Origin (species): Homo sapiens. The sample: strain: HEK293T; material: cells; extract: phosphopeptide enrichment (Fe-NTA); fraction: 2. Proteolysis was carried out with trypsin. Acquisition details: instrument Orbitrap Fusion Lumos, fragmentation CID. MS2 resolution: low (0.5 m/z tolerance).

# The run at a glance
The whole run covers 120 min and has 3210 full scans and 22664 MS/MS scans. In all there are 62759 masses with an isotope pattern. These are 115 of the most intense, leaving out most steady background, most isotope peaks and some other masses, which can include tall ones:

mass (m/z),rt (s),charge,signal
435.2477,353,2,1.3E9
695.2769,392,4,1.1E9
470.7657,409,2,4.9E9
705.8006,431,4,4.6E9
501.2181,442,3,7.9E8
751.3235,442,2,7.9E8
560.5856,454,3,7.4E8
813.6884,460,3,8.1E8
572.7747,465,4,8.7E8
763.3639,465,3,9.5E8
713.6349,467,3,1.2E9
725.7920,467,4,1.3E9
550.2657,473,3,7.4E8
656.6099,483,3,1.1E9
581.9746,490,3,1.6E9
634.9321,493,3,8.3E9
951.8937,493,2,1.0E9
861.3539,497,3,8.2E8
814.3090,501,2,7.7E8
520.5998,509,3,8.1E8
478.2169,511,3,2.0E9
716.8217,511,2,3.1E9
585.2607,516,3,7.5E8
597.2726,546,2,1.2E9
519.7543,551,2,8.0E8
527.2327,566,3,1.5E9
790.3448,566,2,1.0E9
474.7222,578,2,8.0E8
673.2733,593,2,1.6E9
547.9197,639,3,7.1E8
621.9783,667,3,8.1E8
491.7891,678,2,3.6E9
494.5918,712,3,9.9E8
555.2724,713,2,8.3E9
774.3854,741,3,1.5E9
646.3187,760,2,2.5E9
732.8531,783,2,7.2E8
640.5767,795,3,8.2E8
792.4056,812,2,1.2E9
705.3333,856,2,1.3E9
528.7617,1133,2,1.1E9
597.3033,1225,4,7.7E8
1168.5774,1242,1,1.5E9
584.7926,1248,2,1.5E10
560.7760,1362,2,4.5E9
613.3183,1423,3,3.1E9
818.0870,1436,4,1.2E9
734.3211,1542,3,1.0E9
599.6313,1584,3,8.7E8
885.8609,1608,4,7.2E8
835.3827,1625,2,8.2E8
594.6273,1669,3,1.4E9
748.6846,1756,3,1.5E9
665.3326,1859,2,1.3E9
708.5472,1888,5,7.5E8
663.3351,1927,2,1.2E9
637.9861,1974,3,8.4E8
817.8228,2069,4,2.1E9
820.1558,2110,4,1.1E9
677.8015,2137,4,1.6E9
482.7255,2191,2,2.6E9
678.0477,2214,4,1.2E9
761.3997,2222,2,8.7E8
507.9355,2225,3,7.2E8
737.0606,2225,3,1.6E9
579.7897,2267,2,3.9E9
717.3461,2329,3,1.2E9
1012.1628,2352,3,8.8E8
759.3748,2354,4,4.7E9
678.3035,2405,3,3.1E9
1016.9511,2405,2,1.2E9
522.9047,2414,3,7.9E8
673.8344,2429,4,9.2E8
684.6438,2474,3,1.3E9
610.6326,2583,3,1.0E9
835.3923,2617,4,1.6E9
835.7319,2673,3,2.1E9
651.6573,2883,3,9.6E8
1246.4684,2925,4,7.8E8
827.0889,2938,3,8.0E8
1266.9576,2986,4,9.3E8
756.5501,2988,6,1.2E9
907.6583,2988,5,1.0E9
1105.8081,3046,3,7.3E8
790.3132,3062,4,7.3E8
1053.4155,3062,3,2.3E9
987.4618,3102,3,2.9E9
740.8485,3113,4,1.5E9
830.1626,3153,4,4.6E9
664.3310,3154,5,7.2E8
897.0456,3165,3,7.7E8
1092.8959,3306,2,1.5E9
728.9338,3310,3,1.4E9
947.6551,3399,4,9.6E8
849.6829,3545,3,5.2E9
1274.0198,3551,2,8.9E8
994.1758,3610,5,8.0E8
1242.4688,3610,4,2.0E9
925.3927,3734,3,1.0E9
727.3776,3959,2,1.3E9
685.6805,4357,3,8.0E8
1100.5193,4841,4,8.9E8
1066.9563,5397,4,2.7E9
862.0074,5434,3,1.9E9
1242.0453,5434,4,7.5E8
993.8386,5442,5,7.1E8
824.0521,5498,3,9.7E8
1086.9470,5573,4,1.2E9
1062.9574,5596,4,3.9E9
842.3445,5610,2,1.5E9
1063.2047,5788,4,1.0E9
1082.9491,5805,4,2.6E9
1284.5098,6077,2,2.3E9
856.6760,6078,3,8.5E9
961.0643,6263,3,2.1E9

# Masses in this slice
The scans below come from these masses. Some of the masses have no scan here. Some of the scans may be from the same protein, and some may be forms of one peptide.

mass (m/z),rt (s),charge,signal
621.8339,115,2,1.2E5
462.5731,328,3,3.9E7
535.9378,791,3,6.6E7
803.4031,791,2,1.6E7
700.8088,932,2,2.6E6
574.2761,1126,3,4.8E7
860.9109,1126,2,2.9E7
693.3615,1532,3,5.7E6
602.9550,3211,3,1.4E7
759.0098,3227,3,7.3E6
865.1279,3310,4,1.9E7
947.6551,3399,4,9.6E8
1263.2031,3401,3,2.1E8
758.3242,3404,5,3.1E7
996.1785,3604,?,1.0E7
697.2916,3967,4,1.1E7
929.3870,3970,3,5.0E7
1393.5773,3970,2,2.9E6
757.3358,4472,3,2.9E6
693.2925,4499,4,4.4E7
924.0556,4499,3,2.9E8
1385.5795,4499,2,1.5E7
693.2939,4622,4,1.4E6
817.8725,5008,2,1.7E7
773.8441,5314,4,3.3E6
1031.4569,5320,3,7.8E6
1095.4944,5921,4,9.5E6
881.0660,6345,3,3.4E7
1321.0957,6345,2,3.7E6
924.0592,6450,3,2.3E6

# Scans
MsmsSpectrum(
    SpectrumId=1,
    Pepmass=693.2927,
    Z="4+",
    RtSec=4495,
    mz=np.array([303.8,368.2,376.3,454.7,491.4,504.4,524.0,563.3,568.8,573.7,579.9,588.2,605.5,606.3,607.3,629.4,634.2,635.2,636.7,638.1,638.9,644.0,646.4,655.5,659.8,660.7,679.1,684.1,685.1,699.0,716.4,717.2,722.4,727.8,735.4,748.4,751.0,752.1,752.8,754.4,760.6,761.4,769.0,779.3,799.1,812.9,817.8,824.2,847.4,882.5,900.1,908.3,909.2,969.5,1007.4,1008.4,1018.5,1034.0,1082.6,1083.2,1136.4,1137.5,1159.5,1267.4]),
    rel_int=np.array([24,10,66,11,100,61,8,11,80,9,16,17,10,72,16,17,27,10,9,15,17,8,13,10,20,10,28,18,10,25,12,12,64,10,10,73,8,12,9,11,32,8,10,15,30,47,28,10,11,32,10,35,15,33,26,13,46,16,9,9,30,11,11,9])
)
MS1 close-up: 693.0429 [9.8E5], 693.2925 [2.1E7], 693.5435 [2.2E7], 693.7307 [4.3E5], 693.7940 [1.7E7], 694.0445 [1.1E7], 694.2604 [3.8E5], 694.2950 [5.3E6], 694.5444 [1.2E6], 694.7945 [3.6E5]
Peak labels: y3++ 303.8; y4++ 368.2; y1 376.3; y2 491.4; b7++ 504.4; b3 563.3; y7++ 573.7; y3-H2O 588.2; y3 606.3; y3 isotope 607.3; b9++ 634.2; b10++ 699.0; y4 735.4; b11++ 748.4; y11-H3PO4++ 769.0; b5 779.3; b12++ 812.9; y11++ 817.8; b13-H3PO4++ or y5-NH3 847.4; y12++ 882.5; b6 908.3; b6 isotope 909.2; b15-H3PO4++ 969.5; b7 1007.4; b7 isotope 1008.4; b15++ 1018.5; b16-H3PO4++ 1034.0; b16++ 1083.2; b8 1136.4; b8 isotope 1137.5; b9 1267.4
Possible identities:
1. (tmt)-FGESEEVEMEVES(ph)DEEDDK(tmt) - 99%
From: Splicing factor 3A subunit 1 (SF3A1, Q15459)

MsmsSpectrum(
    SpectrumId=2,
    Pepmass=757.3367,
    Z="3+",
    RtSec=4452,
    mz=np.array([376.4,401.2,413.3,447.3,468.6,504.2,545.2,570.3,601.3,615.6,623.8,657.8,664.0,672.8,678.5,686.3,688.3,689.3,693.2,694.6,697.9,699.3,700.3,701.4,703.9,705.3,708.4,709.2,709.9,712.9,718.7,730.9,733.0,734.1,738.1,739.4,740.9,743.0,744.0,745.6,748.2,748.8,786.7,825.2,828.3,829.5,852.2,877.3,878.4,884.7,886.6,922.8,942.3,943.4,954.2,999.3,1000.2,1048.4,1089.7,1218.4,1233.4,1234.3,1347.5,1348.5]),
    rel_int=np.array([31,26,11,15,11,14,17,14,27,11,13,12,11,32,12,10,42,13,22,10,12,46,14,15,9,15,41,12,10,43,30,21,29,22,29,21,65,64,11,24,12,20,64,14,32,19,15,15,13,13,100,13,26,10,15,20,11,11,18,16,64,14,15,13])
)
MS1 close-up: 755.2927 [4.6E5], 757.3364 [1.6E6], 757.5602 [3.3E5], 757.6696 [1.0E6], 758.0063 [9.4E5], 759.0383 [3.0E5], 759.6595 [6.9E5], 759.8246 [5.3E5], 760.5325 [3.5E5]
Peak labels: y3 401.2; y7-H3PO4++ 413.3; b3 570.3; y11-H3PO4++ 672.8; y6-H3PO4 688.3; y6-H3PO4 isotope 689.3; y5 or b4 699.3; y11-H2O++ 712.9; b10++ 743.0; b11++ or y12++ 786.7; y7-H3PO4 825.2; b5 828.3; b5 isotope 829.5; b12++ 852.2; b13-H3PO4++ 886.6; b6 942.3; b6 isotope 943.4; b15-H3PO4++ 999.3; b15++ 1048.4; b8 1218.4; b9 1347.5; b9 isotope 1348.5
Possible identities:
1. (tmt)-NLLEENFEEHSMS(ph)PER - 95%
2. (tmt)-NLLEENFEEHS(ph)MSPER - 5%
From: Breast cancer type 1 susceptibility protein (BRCA1, P38398)

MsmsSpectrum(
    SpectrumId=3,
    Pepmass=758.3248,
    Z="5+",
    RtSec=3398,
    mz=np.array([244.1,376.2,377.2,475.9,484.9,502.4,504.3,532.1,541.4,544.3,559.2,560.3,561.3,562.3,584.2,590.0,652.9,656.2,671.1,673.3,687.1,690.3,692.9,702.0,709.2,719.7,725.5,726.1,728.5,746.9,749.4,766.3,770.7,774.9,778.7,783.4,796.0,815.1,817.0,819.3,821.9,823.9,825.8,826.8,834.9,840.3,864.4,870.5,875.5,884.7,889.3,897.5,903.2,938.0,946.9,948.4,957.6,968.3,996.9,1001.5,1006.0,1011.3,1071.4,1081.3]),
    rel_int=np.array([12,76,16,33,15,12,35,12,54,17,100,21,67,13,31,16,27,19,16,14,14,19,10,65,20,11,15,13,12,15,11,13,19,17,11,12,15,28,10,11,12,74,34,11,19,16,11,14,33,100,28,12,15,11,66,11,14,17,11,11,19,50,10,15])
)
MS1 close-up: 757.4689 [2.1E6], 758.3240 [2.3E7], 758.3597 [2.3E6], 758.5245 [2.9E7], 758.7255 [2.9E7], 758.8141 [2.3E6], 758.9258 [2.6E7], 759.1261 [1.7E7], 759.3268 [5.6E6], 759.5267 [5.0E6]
Peak labels: y1 376.2; y1 isotope 377.2; y2 504.3; b8++ 541.4; b3 559.2; b3 isotope 560.3; y3 561.3; y3 isotope 562.3; y10-H3PO4++ 652.9; b4 656.2; y4-NH3 or y9++ 673.3; y4 690.3; y10++ 702.0; y11++ 766.3; y5 819.3; y12++ 823.9; b6 or y13-H3PO4++ 840.3; b14-H2O++ 875.5; b14++ 884.7; y13++ 889.3; y14++ 946.9; y6 948.4; b16-H2O++ 996.9; b16++ 1006.0; y15++ 1011.3; b17++ 1071.4
Possible identities:
1. (tmt)-AEEPPSQLDQDTQVQDMDEGS(ph)DDEEEGQK(tmt) - 99%
From: Splicing factor 3A subunit 1 (SF3A1, Q15459)

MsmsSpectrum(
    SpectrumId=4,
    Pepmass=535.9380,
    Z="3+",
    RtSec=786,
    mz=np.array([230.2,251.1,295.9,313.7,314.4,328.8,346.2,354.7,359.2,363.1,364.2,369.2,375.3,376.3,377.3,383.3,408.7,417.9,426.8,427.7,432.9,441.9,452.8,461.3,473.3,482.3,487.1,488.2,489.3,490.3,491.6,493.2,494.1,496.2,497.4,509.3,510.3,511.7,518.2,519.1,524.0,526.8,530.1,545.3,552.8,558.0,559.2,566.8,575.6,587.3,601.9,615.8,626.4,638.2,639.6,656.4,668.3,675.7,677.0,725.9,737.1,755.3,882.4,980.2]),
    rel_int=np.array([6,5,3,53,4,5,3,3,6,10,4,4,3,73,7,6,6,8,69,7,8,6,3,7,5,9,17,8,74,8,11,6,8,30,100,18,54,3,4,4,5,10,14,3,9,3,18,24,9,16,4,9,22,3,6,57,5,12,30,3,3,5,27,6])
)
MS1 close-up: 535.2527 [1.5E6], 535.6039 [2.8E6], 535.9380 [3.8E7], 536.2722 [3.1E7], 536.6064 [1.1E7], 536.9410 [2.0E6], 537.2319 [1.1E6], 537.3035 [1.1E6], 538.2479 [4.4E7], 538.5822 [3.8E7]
Peak labels: y3++ 313.7; b4-H3PO4++ 328.8; y1 376.3; y5++ 426.8; b6-H3PO4++ 441.9; y6-H3PO4++ 461.3; b2 473.3; y2 489.3; y2 isotope 490.3; y6++ or b7-H3PO4++ 510.3; p-H2O+++ 530.1; b7++ or a3 559.2; b8-H3PO4++ 566.8; y8-H3PO4++ 575.6; b3 587.3; y3 626.4; b4-H3PO4 656.4; y4 755.3; b6-H3PO4 882.4
Possible identities:
1. (tmt)-ENNS(ph)PEHLK(tmt) - 99%
From: Breast cancer type 1 susceptibility protein (BRCA1, P38398)

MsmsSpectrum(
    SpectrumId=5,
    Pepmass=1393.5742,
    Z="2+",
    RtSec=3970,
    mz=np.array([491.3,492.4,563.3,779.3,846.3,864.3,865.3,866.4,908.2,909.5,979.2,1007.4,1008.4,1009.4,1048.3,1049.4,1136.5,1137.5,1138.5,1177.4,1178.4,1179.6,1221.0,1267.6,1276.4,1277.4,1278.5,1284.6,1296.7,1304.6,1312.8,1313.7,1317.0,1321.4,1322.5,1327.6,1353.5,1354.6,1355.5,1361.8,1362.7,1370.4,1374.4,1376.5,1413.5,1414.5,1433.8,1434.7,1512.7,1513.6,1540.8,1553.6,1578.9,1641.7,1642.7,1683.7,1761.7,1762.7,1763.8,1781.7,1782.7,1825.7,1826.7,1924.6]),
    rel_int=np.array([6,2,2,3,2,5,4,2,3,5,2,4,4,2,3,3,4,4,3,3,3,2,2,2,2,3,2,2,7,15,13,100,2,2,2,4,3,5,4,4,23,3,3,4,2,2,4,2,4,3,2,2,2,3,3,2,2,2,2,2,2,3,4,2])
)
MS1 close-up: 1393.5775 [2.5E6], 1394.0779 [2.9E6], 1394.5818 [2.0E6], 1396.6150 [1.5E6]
Relative to scan 1, the neutral mass is about 15.99 Da heavier. Shared peaks include that scan's b3, b5, b7, b8 and y2.
Peak labels: y2 491.3; y2 isotope 492.4; b3 563.3; b5 779.3; y5 864.3; y5 isotope 865.3; b7 1007.4; y7-H3PO4 1048.3; b8 1136.5; y8-H3PO4 1177.4; y9-H3PO4 1276.4; y9 1374.4; y12-NH3 1762.7; y12-NH3 isotope 1763.8
Possible identities:
1. (tmt)-FGESEEVEM(ox)EVES(ph)DEEDDK(tmt) - 90%
From: Splicing factor 3A subunit 1 (SF3A1, Q15459)

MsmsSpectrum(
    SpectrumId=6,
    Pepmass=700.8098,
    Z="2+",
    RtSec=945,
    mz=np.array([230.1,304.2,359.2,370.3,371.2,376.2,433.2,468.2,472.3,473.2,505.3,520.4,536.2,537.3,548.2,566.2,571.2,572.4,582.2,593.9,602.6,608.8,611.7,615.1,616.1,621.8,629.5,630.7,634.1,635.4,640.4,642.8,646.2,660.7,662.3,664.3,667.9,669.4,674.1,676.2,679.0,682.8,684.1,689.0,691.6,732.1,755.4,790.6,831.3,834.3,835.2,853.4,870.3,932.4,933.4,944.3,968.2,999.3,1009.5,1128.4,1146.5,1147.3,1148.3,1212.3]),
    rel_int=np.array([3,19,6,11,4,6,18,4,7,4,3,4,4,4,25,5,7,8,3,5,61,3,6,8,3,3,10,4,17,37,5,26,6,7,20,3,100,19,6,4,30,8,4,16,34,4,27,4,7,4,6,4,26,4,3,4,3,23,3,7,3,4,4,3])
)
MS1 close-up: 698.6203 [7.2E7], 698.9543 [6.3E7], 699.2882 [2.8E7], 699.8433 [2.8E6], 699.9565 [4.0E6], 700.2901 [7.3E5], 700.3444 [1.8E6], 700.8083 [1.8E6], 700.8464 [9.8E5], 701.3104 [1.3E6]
Peak labels: y2 304.2; b1 359.2; y3 433.2; b2 472.3; y4 548.2; b3 571.2; b4-H3PO4 640.4; y5-NH3 646.2; p-H2O++ 691.6; y6-H3PO4 732.1; b5-H3PO4 755.4; y7-H3PO4 831.3; b5 853.4; b6-H3PO4 870.3; y8-H3PO4 944.3; b7-H3PO4 999.3; b8-H3PO4 1128.4
Possible identities:
1. (tmt)-ELVS(ph)DDEER - 99%
From: Breast cancer type 1 susceptibility protein (BRCA1, P38398)

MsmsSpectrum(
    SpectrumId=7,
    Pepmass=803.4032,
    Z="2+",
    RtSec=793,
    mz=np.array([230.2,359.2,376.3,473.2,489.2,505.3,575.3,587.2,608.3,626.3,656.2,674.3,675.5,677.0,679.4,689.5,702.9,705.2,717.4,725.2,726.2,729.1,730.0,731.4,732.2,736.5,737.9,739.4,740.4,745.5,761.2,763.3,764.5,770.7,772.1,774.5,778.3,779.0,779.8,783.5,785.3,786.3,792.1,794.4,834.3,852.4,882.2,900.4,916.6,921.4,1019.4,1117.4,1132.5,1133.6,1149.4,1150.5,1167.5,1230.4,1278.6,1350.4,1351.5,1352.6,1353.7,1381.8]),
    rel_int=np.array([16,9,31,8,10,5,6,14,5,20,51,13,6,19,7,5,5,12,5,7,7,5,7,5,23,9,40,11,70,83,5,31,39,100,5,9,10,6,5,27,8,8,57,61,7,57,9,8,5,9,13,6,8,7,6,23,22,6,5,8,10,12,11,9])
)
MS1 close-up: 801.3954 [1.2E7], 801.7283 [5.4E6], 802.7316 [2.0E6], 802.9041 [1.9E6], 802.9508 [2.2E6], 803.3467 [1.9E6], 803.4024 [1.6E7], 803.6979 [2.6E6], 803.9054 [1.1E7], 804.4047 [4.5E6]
The same neutral mass as scan 4, at another charge and at about the same time. The peaks in common include scan 4's b2, b3, y1, y2 and y3.
Peak labels: b1 or y1-NH3 359.2; y1 376.3; b2 473.2; y2 489.2; y8-H3PO4++ 575.3; b3 587.2; y3-H2O 608.3; y3 626.3; b4-H3PO4 656.2; a4 726.2; p-H2O++ 794.4; b5-NH3 834.3; y5 852.4; b6-H3PO4 882.2; y6-H3PO4 921.4; y6 or b7-H3PO4 1019.4; b7 1117.4; b8-H3PO4 1132.5; y8-H3PO4 1149.4; b8 1230.4
Possible identities:
1. (tmt)-ENNS(ph)PEHLK(tmt) - 99%
From: Breast cancer type 1 susceptibility protein (BRCA1, P38398)

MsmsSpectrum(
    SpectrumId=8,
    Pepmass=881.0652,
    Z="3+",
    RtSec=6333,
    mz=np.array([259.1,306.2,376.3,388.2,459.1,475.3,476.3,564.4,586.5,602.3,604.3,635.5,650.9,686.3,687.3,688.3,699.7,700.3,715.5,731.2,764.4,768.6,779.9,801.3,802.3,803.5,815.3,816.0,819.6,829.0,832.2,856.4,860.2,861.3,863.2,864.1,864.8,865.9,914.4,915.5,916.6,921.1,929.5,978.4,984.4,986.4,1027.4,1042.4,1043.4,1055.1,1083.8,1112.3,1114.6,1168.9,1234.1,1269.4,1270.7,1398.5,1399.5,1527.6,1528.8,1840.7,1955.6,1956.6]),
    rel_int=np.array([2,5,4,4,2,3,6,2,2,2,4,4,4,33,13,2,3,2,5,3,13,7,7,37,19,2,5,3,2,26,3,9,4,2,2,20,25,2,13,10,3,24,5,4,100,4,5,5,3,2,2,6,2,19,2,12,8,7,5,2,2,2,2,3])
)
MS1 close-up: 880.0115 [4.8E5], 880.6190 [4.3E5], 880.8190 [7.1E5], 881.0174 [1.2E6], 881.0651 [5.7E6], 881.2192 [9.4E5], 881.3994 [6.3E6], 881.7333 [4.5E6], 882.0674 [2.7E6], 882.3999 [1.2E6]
Peak labels: a1 259.1; y2 306.2; a2 388.2; y4 476.3; b4 602.3; b10-H3PO4++ 650.9; y6 686.3; y6 isotope 687.3; b10++ 699.7; b11-H3PO4++ 715.5; b5 731.2; b11++ 764.4; b12-H3PO4++ 779.9; y7 801.3; y7 isotope 802.3; b13-H3PO4++ 815.3; b12-H2O++ 819.6; b12++ 829.0; b6 860.2; b6 isotope 861.3; b13++ 864.8; y8 914.4; b14++ 921.1; b7 1027.4; b8-H3PO4 1042.4; b8-H3PO4 isotope 1043.4; y10 1114.6; b19++ or y20-H2O++ 1168.9; b20++ 1234.1; b9 1269.4; b10 1398.5; b10 isotope 1399.5; b11 1527.6; b11 isotope 1528.8; b14 1840.7; b15 1955.6; b15 isotope 1956.6
Possible identities:
1. (tmt)-GEDAEES(ph)LEEEEALDPLGIMR - 99%
From: HCLS1-binding protein 3 (HS1BP3, Q53T59)

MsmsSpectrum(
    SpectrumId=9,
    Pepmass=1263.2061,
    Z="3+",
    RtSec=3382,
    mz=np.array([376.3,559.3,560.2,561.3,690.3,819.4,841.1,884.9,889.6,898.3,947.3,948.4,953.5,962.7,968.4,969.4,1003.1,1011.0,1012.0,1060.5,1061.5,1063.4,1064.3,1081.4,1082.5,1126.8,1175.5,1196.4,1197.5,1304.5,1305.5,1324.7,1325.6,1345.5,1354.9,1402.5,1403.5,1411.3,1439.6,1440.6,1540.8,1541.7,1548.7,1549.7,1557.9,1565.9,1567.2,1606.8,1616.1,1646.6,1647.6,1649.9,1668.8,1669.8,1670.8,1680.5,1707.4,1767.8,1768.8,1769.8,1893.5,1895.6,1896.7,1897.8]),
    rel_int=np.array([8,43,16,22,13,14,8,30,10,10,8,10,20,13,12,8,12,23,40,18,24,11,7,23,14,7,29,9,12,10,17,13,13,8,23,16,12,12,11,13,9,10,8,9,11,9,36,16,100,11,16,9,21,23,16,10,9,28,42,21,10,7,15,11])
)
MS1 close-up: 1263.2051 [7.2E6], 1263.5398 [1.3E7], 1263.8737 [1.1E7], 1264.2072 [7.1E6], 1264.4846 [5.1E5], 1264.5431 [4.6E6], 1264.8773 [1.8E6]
The same neutral mass as scan 3, in a different charge state and at about the same time. The peaks in common include scan 3's b14++, y1, y3, y4, y5, y13++, y14++ and y15++.
Peak labels: y1 376.3; b3 559.3; b3 isotope 560.2; y3 561.3; y4 690.3; y5 819.4; b14++ 884.9; y13++ 889.6; y14++ 947.3; y6 or b15++ 948.4; b7 968.4; b7 isotope 969.4; y15++ 1011.0; y16++ 1060.5; y7 1063.4; y7 isotope 1064.3; b8 1081.4; b8 isotope 1082.5; y10-H3PO4 1304.5; b21++ 1305.5; b10 1324.7; b10 isotope 1325.6; y9 1345.5; y10 1402.5; y10 isotope 1403.5; b11 1439.6; b12 or b25-H2O++ 1540.8; y12-H3PO4 1548.7; b25++ 1549.7; y12 1646.6; b13 1668.8; b13 isotope 1669.8; b14 1767.8
Possible identities:
1. (tmt)-AEEPPSQLDQDTQVQDMDEGS(ph)DDEEEGQK(tmt) - 99%
From: Splicing factor 3A subunit 1 (SF3A1, Q15459)

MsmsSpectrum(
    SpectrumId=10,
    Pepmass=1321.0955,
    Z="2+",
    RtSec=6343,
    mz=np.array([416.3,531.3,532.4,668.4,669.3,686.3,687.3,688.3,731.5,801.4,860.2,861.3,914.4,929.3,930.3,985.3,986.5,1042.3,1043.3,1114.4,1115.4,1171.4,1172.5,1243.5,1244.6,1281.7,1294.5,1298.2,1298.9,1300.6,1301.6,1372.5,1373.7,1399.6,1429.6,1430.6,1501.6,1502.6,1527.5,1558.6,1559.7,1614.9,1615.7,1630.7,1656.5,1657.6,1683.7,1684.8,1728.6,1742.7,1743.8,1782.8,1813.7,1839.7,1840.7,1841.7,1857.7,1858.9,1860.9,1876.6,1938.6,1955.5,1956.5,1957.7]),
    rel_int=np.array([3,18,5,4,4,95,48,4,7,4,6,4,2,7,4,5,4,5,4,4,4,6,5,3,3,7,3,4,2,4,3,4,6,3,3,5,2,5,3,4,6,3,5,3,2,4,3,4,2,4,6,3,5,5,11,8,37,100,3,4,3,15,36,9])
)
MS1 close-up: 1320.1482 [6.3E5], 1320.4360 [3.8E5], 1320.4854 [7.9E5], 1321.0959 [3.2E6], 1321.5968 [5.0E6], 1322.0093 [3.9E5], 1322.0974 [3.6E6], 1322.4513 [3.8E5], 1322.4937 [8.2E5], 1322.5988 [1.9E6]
The same neutral mass as scan 8, in a different charge state and at about the same time. Shared peaks include scan 8's b6, b11, b14, b15, y6, y7, y8 and y10.
Peak labels: b2 416.3; b3 531.3; b3 isotope 532.4; y6-H2O 668.4; y6-NH3 669.3; y6 686.3; y6 isotope 687.3; y7 801.4; b6 860.2; b6 isotope 861.3; y8 914.4; b7-H3PO4 929.3; b7-H3PO4 isotope 930.3; y9 985.3; b8-H3PO4 1042.3; b8-H3PO4 isotope 1043.3; y10 1114.4; b9-H3PO4 1171.4; b9-H3PO4 isotope 1172.5; y11 1243.5; b10-H3PO4 1300.6; b10-H3PO4 isotope 1301.6; y12 1372.5; b11-H3PO4 1429.6; y13 1501.6; b11 1527.5; b12-H3PO4 1558.6; b12 1656.5; y15-H3PO4 1683.7; b14-H3PO4 1742.7; b14 1840.7; b14 isotope 1841.7; b15-H3PO4 1857.7; b15 1955.5
Possible identities:
1. (tmt)-GEDAEES(ph)LEEEEALDPLGIMR - 99%
From: HCLS1-binding protein 3 (HS1BP3, Q53T59)

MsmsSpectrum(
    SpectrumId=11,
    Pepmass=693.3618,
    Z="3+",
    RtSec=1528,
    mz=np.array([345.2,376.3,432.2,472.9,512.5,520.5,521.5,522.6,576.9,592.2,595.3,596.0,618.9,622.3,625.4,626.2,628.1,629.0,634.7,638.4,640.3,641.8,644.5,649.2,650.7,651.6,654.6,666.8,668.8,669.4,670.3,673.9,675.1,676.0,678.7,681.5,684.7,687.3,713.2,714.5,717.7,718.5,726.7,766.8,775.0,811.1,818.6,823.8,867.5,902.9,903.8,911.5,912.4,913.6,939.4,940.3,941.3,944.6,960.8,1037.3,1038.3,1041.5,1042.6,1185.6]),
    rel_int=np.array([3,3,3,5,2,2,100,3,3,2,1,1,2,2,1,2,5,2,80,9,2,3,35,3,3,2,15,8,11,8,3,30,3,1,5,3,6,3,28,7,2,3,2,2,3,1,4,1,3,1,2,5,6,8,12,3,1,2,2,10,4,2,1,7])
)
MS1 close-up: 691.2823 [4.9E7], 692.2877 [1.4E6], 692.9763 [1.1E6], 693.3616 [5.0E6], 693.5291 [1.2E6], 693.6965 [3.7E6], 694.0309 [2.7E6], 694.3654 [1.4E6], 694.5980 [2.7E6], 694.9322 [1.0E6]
Peak labels: b1 345.2; y1 376.3; b2 432.2; y5++ 521.5; y7++ 634.7; b4 644.5; y8-H3PO4++ 668.8; b5-H3PO4 713.2; y10-H3PO4++ 775.0; y11-H3PO4++ 818.6; y11++ 867.5; b7-H3PO4 939.4; b7-H3PO4 isotope 940.3; b7 1037.3; b7 isotope 1038.3; y5 1041.5; y5 isotope 1042.6
Possible identities:
1. (tmt)-DSPDS(ph)PEPPNK(tmt)K(tmt) - 99%
From: Integrator complex subunit 13 (INTS13, Q9NVM9)

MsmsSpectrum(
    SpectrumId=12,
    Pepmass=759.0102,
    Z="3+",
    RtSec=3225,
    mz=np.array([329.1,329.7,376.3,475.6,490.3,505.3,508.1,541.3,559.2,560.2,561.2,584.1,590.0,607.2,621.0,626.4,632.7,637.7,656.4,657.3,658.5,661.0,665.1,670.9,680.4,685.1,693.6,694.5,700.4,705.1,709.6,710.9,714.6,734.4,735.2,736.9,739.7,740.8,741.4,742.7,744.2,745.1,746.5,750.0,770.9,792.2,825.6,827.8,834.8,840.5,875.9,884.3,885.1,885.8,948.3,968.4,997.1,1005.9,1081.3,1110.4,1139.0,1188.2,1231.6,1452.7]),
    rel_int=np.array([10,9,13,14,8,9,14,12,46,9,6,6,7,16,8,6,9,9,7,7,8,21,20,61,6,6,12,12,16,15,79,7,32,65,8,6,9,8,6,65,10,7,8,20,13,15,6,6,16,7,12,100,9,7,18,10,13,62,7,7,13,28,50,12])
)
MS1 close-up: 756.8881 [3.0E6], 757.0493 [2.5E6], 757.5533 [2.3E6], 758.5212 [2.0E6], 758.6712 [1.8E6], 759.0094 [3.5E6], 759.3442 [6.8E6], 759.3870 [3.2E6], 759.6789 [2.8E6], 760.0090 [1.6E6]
Against scan 3, this peptide measures about 1512.58 Da lighter. Recurring here: scan 3's b3, b4, b14++ and b16++.
Peak labels: y4 508.1; b3-H2O or b8++ 541.3; b3 559.2; b3 isotope 560.2; y5 607.2; b4 656.4; b12++ 770.9; b13++ 834.8; b6 840.5; b14++ 884.3; b15++ 948.3; b7 968.4; b16-H2O++ 997.1; b16++ 1005.9; b8 1081.3
Possible identities:
1. (tmt)-AEEPPSQLDQDTQVQDMD - 90%
From: Splicing factor 3A subunit 1 (SF3A1, Q15459)

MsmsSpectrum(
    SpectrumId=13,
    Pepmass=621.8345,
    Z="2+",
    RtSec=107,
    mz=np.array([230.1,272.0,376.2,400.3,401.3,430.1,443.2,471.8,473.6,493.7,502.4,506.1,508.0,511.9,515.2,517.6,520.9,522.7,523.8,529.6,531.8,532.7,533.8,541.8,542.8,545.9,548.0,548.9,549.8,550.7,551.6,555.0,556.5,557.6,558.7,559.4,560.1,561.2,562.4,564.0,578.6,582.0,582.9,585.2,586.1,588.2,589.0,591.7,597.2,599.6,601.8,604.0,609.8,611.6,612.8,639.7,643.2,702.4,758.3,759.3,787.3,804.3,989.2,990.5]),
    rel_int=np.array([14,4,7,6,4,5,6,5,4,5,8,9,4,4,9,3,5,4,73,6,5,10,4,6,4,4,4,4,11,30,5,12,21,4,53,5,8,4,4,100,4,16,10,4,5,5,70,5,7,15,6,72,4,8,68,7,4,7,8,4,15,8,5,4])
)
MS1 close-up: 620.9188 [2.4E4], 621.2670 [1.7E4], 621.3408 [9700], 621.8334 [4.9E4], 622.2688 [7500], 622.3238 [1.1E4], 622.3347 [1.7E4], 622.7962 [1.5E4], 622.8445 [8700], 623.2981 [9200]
Peak labels: nothing assigned
Possible identities: no peptide assigned

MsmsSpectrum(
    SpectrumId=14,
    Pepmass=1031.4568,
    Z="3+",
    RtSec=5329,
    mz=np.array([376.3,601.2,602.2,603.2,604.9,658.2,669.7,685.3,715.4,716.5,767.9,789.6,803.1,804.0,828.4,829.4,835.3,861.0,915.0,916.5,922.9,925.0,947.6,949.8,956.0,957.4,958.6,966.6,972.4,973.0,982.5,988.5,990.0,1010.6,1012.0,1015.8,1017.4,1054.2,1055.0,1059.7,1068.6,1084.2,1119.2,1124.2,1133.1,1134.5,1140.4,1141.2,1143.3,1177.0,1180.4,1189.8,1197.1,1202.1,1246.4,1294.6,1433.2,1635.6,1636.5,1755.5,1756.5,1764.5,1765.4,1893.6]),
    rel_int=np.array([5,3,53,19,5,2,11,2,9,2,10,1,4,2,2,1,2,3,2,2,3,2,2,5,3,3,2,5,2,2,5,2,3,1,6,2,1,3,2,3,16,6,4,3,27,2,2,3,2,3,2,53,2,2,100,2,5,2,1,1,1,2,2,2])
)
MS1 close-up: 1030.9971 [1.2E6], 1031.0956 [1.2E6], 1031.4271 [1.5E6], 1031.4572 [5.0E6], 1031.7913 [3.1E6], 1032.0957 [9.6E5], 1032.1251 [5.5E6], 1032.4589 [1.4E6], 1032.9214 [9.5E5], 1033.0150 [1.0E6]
Peak labels: y1 376.3; y3 602.2; y3 isotope 603.2; y4 715.4; y4 isotope 716.5; y5 828.4; y14-H3PO4++ 949.8; y6 957.4; y6 isotope 958.6; y14-H2O++ 990.0; b15++ 1012.0; b16++ 1068.6; b17-H3PO4++ 1084.2; b17++ 1133.1; b18-H3PO4++ 1140.4; b18-H2O++ 1180.4; b18++ 1189.8; b19++ 1246.4; b12 1635.6; b12 isotope 1636.5; b14 1893.6
Possible identities:
1. (tmt)-AQGQADES(ph)S(ph)ENEEEEIELIPEK(tmt) - 99%
From: Jerky protein homolog-like (JRKL, Q9Y4A0)

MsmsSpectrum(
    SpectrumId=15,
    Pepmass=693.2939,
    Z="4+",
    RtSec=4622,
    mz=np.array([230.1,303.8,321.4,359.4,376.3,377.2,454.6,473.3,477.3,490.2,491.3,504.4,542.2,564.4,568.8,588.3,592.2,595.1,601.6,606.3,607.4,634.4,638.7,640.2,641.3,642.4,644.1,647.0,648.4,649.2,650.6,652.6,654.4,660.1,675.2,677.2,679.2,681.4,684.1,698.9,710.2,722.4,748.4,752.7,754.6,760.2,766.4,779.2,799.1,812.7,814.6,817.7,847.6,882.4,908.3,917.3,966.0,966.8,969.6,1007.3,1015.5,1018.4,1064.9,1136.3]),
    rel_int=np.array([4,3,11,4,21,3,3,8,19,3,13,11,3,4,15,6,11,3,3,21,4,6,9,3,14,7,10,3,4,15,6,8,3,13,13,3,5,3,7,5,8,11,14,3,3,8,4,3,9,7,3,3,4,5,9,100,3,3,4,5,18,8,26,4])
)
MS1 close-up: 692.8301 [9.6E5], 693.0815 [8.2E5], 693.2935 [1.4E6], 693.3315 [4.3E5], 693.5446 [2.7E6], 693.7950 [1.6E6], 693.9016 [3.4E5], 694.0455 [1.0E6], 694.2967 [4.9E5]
Same precursor as scan 1, but 2 min later. Shared peaks include scan 1's b10++, b11++, b15++, y1, y2, y3, y11++ and y12++.
Peak labels: y1 376.3; y2-H2O 473.3; y6++ 490.2; y2 491.3; b7++ 504.4; b8++ 568.8; y3-H2O 588.3; y3 606.3; y3 isotope 607.4; b9++ 634.4; y9-H3PO4++ or y8++ 638.7; b10++ 698.9; b11++ 748.4; b5 779.2; y11++ 817.7; y12++ 882.4; b6 908.3; b7 1007.3; b15++ 1018.4
Possible identities:
1. (tmt)-FGESEEVEMEVES(ph)DEEDDK(tmt) - 99%
From: Splicing factor 3A subunit 1 (SF3A1, Q15459)

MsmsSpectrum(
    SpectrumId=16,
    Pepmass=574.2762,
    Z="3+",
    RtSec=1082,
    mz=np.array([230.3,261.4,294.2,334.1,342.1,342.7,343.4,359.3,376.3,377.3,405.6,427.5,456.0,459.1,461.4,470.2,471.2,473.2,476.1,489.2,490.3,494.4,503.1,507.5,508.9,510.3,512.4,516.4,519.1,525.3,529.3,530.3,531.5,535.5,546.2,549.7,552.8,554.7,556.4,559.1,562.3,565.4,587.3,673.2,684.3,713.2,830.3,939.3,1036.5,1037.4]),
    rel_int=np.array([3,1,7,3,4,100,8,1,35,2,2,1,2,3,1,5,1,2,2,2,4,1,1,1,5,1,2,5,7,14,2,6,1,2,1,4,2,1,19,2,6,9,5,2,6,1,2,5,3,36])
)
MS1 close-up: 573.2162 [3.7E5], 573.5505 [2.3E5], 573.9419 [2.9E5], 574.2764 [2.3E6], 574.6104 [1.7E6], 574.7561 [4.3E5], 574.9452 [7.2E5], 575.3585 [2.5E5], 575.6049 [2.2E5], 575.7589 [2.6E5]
Compared with scan 11, this peptide measures about 357.26 Da lighter. Recurring here: that scan's b7 and y1. Moved by the same mass, divided by the ion's charge: scan 11's y5 to 684.3 (y4 here), y5++ to 342.7 (y4++ here).
Peak labels: y3++ 294.2; y4++ 342.7; y1 376.3; y1 isotope 377.3; b6-H3PO4++ 405.6; b7-H3PO4++ 470.2; y2-NH3 473.2; b3 529.3; y7-H2O++ 530.3; y3 587.3; y4 684.3; b8-H3PO4 1036.5; b7 1037.4
Possible identities:
1. (tmt)-DSPDS(ph)PEPPNK(tmt) - 85%
2. (tmt)-DS(ph)PDSPEPPNK(tmt) - 15%
From: Integrator complex subunit 13 (INTS13, Q9NVM9)

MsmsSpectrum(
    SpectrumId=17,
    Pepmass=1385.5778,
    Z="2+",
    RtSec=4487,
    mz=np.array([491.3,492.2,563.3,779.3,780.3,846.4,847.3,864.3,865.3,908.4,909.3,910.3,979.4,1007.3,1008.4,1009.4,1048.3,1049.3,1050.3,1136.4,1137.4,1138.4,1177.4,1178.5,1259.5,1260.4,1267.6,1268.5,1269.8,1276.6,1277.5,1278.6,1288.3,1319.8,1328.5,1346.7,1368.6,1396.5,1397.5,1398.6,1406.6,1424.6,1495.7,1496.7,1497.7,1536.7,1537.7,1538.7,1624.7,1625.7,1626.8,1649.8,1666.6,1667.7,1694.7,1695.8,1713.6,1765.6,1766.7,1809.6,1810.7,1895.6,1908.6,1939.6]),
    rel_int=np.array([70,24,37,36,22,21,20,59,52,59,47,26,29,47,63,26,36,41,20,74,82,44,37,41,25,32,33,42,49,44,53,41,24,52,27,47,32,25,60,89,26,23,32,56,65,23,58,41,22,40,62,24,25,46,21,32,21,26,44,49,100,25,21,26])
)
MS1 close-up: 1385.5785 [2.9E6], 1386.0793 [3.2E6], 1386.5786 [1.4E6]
Same neutral mass as scan 1, in a different charge state and at about the same time. The peaks in common include scan 1's b3, b5, b6, b7, b8, b9 and y2.
Peak labels: y2 491.3; y2 isotope 492.2; b3 563.3; b5 779.3; b5 isotope 780.3; y5-H2O 846.4; y5 864.3; b6 908.4; y6 or a7 979.4; b7 1007.3; y7-H3PO4 1048.3; b8 1136.4; y8-H3PO4 1177.4; b9 1267.6; y9-H3PO4 1276.6; b10 1396.5; b11 1495.7; y11-H3PO4 1536.7; b12 1624.7
Possible identities:
1. (tmt)-FGESEEVEMEVES(ph)DEEDDK(tmt) - 99%
From: Splicing factor 3A subunit 1 (SF3A1, Q15459)

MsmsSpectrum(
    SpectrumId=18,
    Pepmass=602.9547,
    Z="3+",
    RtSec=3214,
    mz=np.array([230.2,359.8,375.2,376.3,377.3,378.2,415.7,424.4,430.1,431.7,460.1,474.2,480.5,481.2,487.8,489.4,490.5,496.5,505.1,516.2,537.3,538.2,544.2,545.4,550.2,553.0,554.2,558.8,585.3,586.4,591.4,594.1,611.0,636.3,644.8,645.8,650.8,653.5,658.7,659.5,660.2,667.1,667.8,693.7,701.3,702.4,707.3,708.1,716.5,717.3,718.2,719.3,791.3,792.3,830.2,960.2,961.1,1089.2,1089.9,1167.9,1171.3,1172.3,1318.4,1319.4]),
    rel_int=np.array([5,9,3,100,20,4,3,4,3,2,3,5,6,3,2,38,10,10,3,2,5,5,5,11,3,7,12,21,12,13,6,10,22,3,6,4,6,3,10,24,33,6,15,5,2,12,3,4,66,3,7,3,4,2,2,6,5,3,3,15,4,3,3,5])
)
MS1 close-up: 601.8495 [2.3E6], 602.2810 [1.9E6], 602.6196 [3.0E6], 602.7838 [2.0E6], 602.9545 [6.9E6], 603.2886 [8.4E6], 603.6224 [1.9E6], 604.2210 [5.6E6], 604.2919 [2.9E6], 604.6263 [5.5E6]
Peak labels: y4++ 359.8; y1 376.3; y1 isotope 377.3; y5++ 424.4; b6-H3PO4++ 431.7; b2 474.2; y2 489.4; y2 isotope 490.5; b7-H3PO4++ 496.5; b7++ 545.4; y3-H2O 586.4; b9-H3PO4++ 611.0; y9-NH3++ or y9-H2O++ 658.7; b9++ 660.2; y9++ or b10-H3PO4++ 667.8; y4-NH3 701.3; b10++ 716.5; b5-H3PO4 791.3; b5-H3PO4 isotope 792.3; b6 960.2; b6 isotope 961.1; b9 1318.4
Possible identities:
1. (tmt)-EDTS(ph)FAENDIK(tmt) - 60%
2. (tmt)-EDT(ph)SFAENDIK(tmt) - 10%
From: Breast cancer type 1 susceptibility protein (BRCA1, P38398), if the peptide is right

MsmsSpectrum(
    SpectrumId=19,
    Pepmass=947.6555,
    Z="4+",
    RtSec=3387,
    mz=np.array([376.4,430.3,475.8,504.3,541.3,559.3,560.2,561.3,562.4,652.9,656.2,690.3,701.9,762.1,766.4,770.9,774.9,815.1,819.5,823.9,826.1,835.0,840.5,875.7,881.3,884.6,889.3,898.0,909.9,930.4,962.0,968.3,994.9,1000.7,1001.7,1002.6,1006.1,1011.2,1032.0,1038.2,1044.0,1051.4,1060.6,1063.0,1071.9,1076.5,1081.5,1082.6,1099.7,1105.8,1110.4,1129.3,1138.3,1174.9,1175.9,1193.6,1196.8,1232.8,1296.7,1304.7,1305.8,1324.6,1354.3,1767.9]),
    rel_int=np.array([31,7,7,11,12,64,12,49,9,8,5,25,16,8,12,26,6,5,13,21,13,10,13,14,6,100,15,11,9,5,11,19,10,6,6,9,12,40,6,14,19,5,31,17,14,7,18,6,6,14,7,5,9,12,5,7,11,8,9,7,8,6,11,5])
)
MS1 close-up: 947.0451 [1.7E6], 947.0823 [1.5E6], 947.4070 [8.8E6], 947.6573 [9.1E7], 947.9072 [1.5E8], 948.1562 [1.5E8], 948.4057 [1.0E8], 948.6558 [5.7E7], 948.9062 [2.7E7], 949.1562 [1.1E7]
The same neutral mass as scan 9, in a different charge state and at about the same time. Shared peaks include that scan's b21++, y1, y3, y4, y5, y13++, y15++ and y16++.
Peak labels: y1 376.4; b2 430.3; y2 504.3; b3-H2O or b8++ 541.3; b3 559.3; b3 isotope 560.2; y3 561.3; y3 isotope 562.4; y10-H3PO4++ 652.9; b4 656.2; y4 690.3; y10++ 701.9; y11++ 766.4; b12++ 770.9; y12-H3PO4++ 774.9; y5 819.5; y12++ 823.9; b13++ 835.0; b6 or y13-H3PO4++ 840.5; b14-H2O++ 875.7; b14++ 884.6; y13++ 889.3; y14-H3PO4++ 898.0; y6-H2O 930.4; y15-H3PO4++ 962.0; b7 968.3; b16++ 1006.1; y15++ 1011.2; y16-H2O++ 1051.4; y16++ 1060.6; b17++ 1071.9; b8 1081.5; b8 isotope 1082.6; b18++ 1129.3; y18++ 1174.9; b19++ 1193.6; b9 1196.8; y19++ 1232.8; y20++ or b21-H2O++ 1296.7; y10-H3PO4 1304.7; b21++ 1305.8; b10 1324.6; y21++ or b22-H2O++ 1354.3; b14 1767.9
Possible identities:
1. (tmt)-AEEPPSQLDQDTQVQDMDEGS(ph)DDEEEGQK(tmt) - 99%
From: Splicing factor 3A subunit 1 (SF3A1, Q15459)

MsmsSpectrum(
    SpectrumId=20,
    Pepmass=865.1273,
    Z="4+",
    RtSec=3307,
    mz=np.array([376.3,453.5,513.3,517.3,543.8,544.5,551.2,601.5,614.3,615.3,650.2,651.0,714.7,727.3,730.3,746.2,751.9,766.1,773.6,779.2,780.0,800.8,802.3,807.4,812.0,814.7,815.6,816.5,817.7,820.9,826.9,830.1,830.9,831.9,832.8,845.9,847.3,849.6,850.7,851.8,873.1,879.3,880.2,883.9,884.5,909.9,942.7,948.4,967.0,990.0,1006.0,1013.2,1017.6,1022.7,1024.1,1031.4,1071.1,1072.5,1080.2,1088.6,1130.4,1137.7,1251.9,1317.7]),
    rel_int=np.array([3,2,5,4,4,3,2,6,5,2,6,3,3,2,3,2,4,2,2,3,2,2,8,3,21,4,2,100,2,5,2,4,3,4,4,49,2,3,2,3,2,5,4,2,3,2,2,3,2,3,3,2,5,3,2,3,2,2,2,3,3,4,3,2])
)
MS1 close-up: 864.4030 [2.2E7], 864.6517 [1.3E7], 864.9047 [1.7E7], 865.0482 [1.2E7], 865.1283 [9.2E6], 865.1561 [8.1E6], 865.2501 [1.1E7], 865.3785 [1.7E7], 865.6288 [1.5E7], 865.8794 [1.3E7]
Peak labels: y1 376.3; y2 513.3; b3 517.3; b6-H3PO4++ 543.8; b7-H3PO4++ 601.5; y3 614.3; y3 isotope 615.3; y4 727.3; b9-H3PO4++ 730.3; b10-H3PO4++ 766.1; y12-H3PO4++ 802.3; b15-H3PO4++ 1072.5; y17-H3PO4++ 1088.6
Possible identities:
1. (tmt)-DGDEK(tmt)T(ph)DEEAEGPYS(ph)DNEMLTHK(tmt) - 75%
2. (tmt)-DGDEK(tmt)T(ph)DEEAEGPY(ph)SDNEMLTHK(tmt) - 25%
From: Receptor expression-enhancing protein 3 (REEP3, Q6NUK4)

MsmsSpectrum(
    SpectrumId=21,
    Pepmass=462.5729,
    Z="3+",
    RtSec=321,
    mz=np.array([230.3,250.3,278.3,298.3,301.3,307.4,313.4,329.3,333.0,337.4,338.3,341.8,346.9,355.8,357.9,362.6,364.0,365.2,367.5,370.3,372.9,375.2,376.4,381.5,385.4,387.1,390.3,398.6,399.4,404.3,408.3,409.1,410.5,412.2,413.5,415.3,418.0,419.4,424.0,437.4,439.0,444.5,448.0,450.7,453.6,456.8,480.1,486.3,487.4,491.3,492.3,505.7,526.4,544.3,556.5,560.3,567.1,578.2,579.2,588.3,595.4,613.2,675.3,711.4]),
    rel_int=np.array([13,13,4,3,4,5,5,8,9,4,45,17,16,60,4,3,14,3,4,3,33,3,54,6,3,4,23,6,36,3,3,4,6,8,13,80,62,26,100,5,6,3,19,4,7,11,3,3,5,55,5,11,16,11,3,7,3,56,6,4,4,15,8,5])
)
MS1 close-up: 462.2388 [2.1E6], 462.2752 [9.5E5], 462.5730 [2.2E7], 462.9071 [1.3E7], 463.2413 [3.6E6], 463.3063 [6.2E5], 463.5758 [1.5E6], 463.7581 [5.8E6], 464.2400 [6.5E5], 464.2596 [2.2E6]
Peak labels: y4++ 338.3; y1 376.4; b5++ 413.5; b7++ 505.7; b2 526.4; y3 560.3; b4-H3PO4 613.2; b4 711.4
Possible identities:
1. (tmt)-DT(ph)ANDLAK(tmt) - 25%
From: BTB/POZ domain-containing protein KCTD16 (KCTD16, Q68DU8), if the peptide is right

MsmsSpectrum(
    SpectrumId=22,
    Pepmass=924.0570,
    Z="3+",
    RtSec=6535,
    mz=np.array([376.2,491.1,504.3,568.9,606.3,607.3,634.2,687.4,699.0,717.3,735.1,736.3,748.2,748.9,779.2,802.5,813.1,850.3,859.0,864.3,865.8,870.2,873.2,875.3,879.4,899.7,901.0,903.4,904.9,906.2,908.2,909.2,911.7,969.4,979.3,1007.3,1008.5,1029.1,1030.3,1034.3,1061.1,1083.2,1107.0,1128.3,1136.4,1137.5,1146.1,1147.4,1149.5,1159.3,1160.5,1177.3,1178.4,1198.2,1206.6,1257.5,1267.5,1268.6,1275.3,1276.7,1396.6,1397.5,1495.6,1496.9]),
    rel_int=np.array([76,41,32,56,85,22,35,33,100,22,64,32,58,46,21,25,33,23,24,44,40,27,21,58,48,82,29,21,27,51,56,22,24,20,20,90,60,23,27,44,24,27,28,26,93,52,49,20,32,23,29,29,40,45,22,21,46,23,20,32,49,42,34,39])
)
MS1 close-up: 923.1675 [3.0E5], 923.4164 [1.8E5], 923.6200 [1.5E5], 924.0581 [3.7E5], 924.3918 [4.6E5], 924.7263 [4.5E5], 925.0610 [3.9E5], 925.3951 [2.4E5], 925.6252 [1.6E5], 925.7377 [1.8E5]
The same neutral mass as scan 15, at another charge, but 32 min later. The peaks in common include scan 15's b6, b7, b9++, b10++, b11++, y1, y2 and y3.
Peak labels: y1 376.2; y2 491.1; y3 606.3; y3 isotope 607.3; b9++ 634.2; y9++ 687.4; b10++ 699.0; y4-H2O 717.3; y4 735.1; y4 isotope 736.3; b11++ 748.2; b5 779.2; b12++ 813.1; y5 864.3; y12-H2O++ 873.2; b14-H3PO4++ 904.9; b6 908.2; b6 isotope 909.2; b15-H3PO4++ 969.4; y6 979.3; b7 1007.3; b7 isotope 1008.5; y15++ 1061.1; b16++ 1083.2; y7-H2O 1128.3; b8 1136.4; b8 isotope 1137.5; y7 1146.1; y8-H3PO4 1177.3; b18++ 1198.2; y8-H2O 1257.5; b9 1267.5; b9 isotope 1268.6; y8 1275.3; b10 1396.6; b10 isotope 1397.5; b11 1495.6
Possible identities:
1. (tmt)-FGESEEVEMEVES(ph)DEEDDK(tmt) - 99%
From: Splicing factor 3A subunit 1 (SF3A1, Q15459)

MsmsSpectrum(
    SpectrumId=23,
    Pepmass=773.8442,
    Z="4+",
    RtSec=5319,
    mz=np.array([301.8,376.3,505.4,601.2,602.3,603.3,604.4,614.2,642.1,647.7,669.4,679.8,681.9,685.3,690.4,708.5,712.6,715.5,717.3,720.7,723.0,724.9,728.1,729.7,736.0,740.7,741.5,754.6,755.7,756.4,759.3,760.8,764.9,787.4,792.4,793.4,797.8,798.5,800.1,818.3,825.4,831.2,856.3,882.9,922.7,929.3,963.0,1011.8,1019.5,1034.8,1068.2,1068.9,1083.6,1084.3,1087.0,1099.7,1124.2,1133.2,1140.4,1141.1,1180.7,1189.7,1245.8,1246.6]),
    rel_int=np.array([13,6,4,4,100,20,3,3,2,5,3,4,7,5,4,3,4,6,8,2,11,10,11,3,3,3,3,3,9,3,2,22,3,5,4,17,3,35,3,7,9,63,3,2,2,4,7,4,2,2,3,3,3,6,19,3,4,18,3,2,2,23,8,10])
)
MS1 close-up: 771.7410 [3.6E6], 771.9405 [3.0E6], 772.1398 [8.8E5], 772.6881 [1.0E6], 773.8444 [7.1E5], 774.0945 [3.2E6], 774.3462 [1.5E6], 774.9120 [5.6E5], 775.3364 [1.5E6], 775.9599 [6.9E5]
The same neutral mass as scan 14, in a different charge state and at about the same time. Recurring here: that scan's b15++, b17++, b18++, y1, y3 and y4.
Peak labels: y3++ 301.8; y1 376.3; y2 505.4; y3 602.3; y3 isotope 603.3; b4 614.2; b5 685.3; y4 715.5; b12++ 818.3; b13++ 882.9; b7 929.3; b15-H3PO4++ 963.0; b15++ 1011.8; b16-H3PO4++ 1019.5; b17++ 1133.2; b18++ 1189.7; b20-H3PO4++ or b19++ 1245.8
Possible identities:
1. (tmt)-AQGQADES(ph)S(ph)ENEEEEIELIPEK(tmt) - 90%
From: Jerky protein homolog-like (JRKL, Q9Y4A0)

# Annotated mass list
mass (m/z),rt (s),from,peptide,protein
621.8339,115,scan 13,unknown,-
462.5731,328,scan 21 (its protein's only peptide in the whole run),(tmt)-DT(ph)ANDLAK(tmt) (only a guess),"KCTD16, if the peptide is right (rests on one peptide)"
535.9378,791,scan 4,(tmt)-ENNS(ph)PEHLK(tmt),BRCA1
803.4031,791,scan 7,(tmt)-ENNS(ph)PEHLK(tmt),BRCA1
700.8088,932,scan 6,(tmt)-ELVS(ph)DDEER,BRCA1
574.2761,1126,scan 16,(tmt)-DSPDS(ph)PEPPNK(tmt) (site uncertain),INTS13
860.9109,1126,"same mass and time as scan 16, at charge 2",(tmt)-DSPDS(ph)PEPPNK(tmt) (site uncertain),INTS13
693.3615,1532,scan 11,(tmt)-DSPDS(ph)PEPPNK(tmt)K(tmt),INTS13
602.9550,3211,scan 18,(tmt)-EDTS(ph)FAENDIK(tmt) (uncertain),"BRCA1, if the peptide is right"
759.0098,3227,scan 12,(tmt)-AEEPPSQLDQDTQVQDMD,SF3A1
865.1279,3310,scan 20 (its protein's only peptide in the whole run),(tmt)-DGDEK(tmt)T(ph)DEEAEGPYS(ph)DNEMLTHK(tmt) (site uncertain),REEP3 (rests on one peptide)
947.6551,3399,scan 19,(tmt)-AEEPPSQLDQDTQVQDMDEGS(ph)DDEEEGQK(tmt),SF3A1
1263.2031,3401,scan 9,(tmt)-AEEPPSQLDQDTQVQDMDEGS(ph)DDEEEGQK(tmt),SF3A1
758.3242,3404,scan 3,(tmt)-AEEPPSQLDQDTQVQDMDEGS(ph)DDEEEGQK(tmt),SF3A1
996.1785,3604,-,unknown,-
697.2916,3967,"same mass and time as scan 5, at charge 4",(tmt)-FGESEEVEM(ox)EVES(ph)DEEDDK(tmt),SF3A1
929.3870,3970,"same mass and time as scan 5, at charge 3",(tmt)-FGESEEVEM(ox)EVES(ph)DEEDDK(tmt),SF3A1
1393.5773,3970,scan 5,(tmt)-FGESEEVEM(ox)EVES(ph)DEEDDK(tmt),SF3A1
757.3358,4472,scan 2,(tmt)-NLLEENFEEHSMS(ph)PER (site uncertain),BRCA1
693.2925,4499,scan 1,(tmt)-FGESEEVEMEVES(ph)DEEDDK(tmt),SF3A1
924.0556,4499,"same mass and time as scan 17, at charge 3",(tmt)-FGESEEVEMEVES(ph)DEEDDK(tmt),SF3A1
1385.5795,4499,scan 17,(tmt)-FGESEEVEMEVES(ph)DEEDDK(tmt),SF3A1
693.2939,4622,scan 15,(tmt)-FGESEEVEMEVES(ph)DEEDDK(tmt),SF3A1
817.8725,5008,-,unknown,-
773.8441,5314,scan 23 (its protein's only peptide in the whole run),(tmt)-AQGQADES(ph)S(ph)ENEEEEIELIPEK(tmt),JRKL (rests on one peptide)
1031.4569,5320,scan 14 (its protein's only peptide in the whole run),(tmt)-AQGQADES(ph)S(ph)ENEEEEIELIPEK(tmt),JRKL (rests on one peptide)
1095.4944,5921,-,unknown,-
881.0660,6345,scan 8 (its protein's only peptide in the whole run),(tmt)-GEDAEES(ph)LEEEEALDPLGIMR,HS1BP3 (rests on one peptide)
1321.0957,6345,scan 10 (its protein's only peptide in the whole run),(tmt)-GEDAEES(ph)LEEEEALDPLGIMR,HS1BP3 (rests on one peptide)
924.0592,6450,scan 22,(tmt)-FGESEEVEMEVES(ph)DEEDDK(tmt),SF3A1

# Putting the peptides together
- Scans 1, 3, 5, 9, 12, 15, 17, 19 and 22: 3 peptides of Splicing factor 3A subunit 1 (SF3A1, Q15459). These scans cover residues 317-335 and 339-367 of its 793 residues.
- Scans 2, 4, 6 and 7: 3 peptides of Breast cancer type 1 susceptibility protein (BRCA1, P38398). These scans cover residues 111-119, 997-1012 and 1339-1347 of its 1863 residues. Scan 18 may belong here too.
- Scans 11 and 16: 2 peptides of Integrator complex subunit 13 (INTS13, Q9NVM9). These scans cover residues 622-633 of its 706 residues.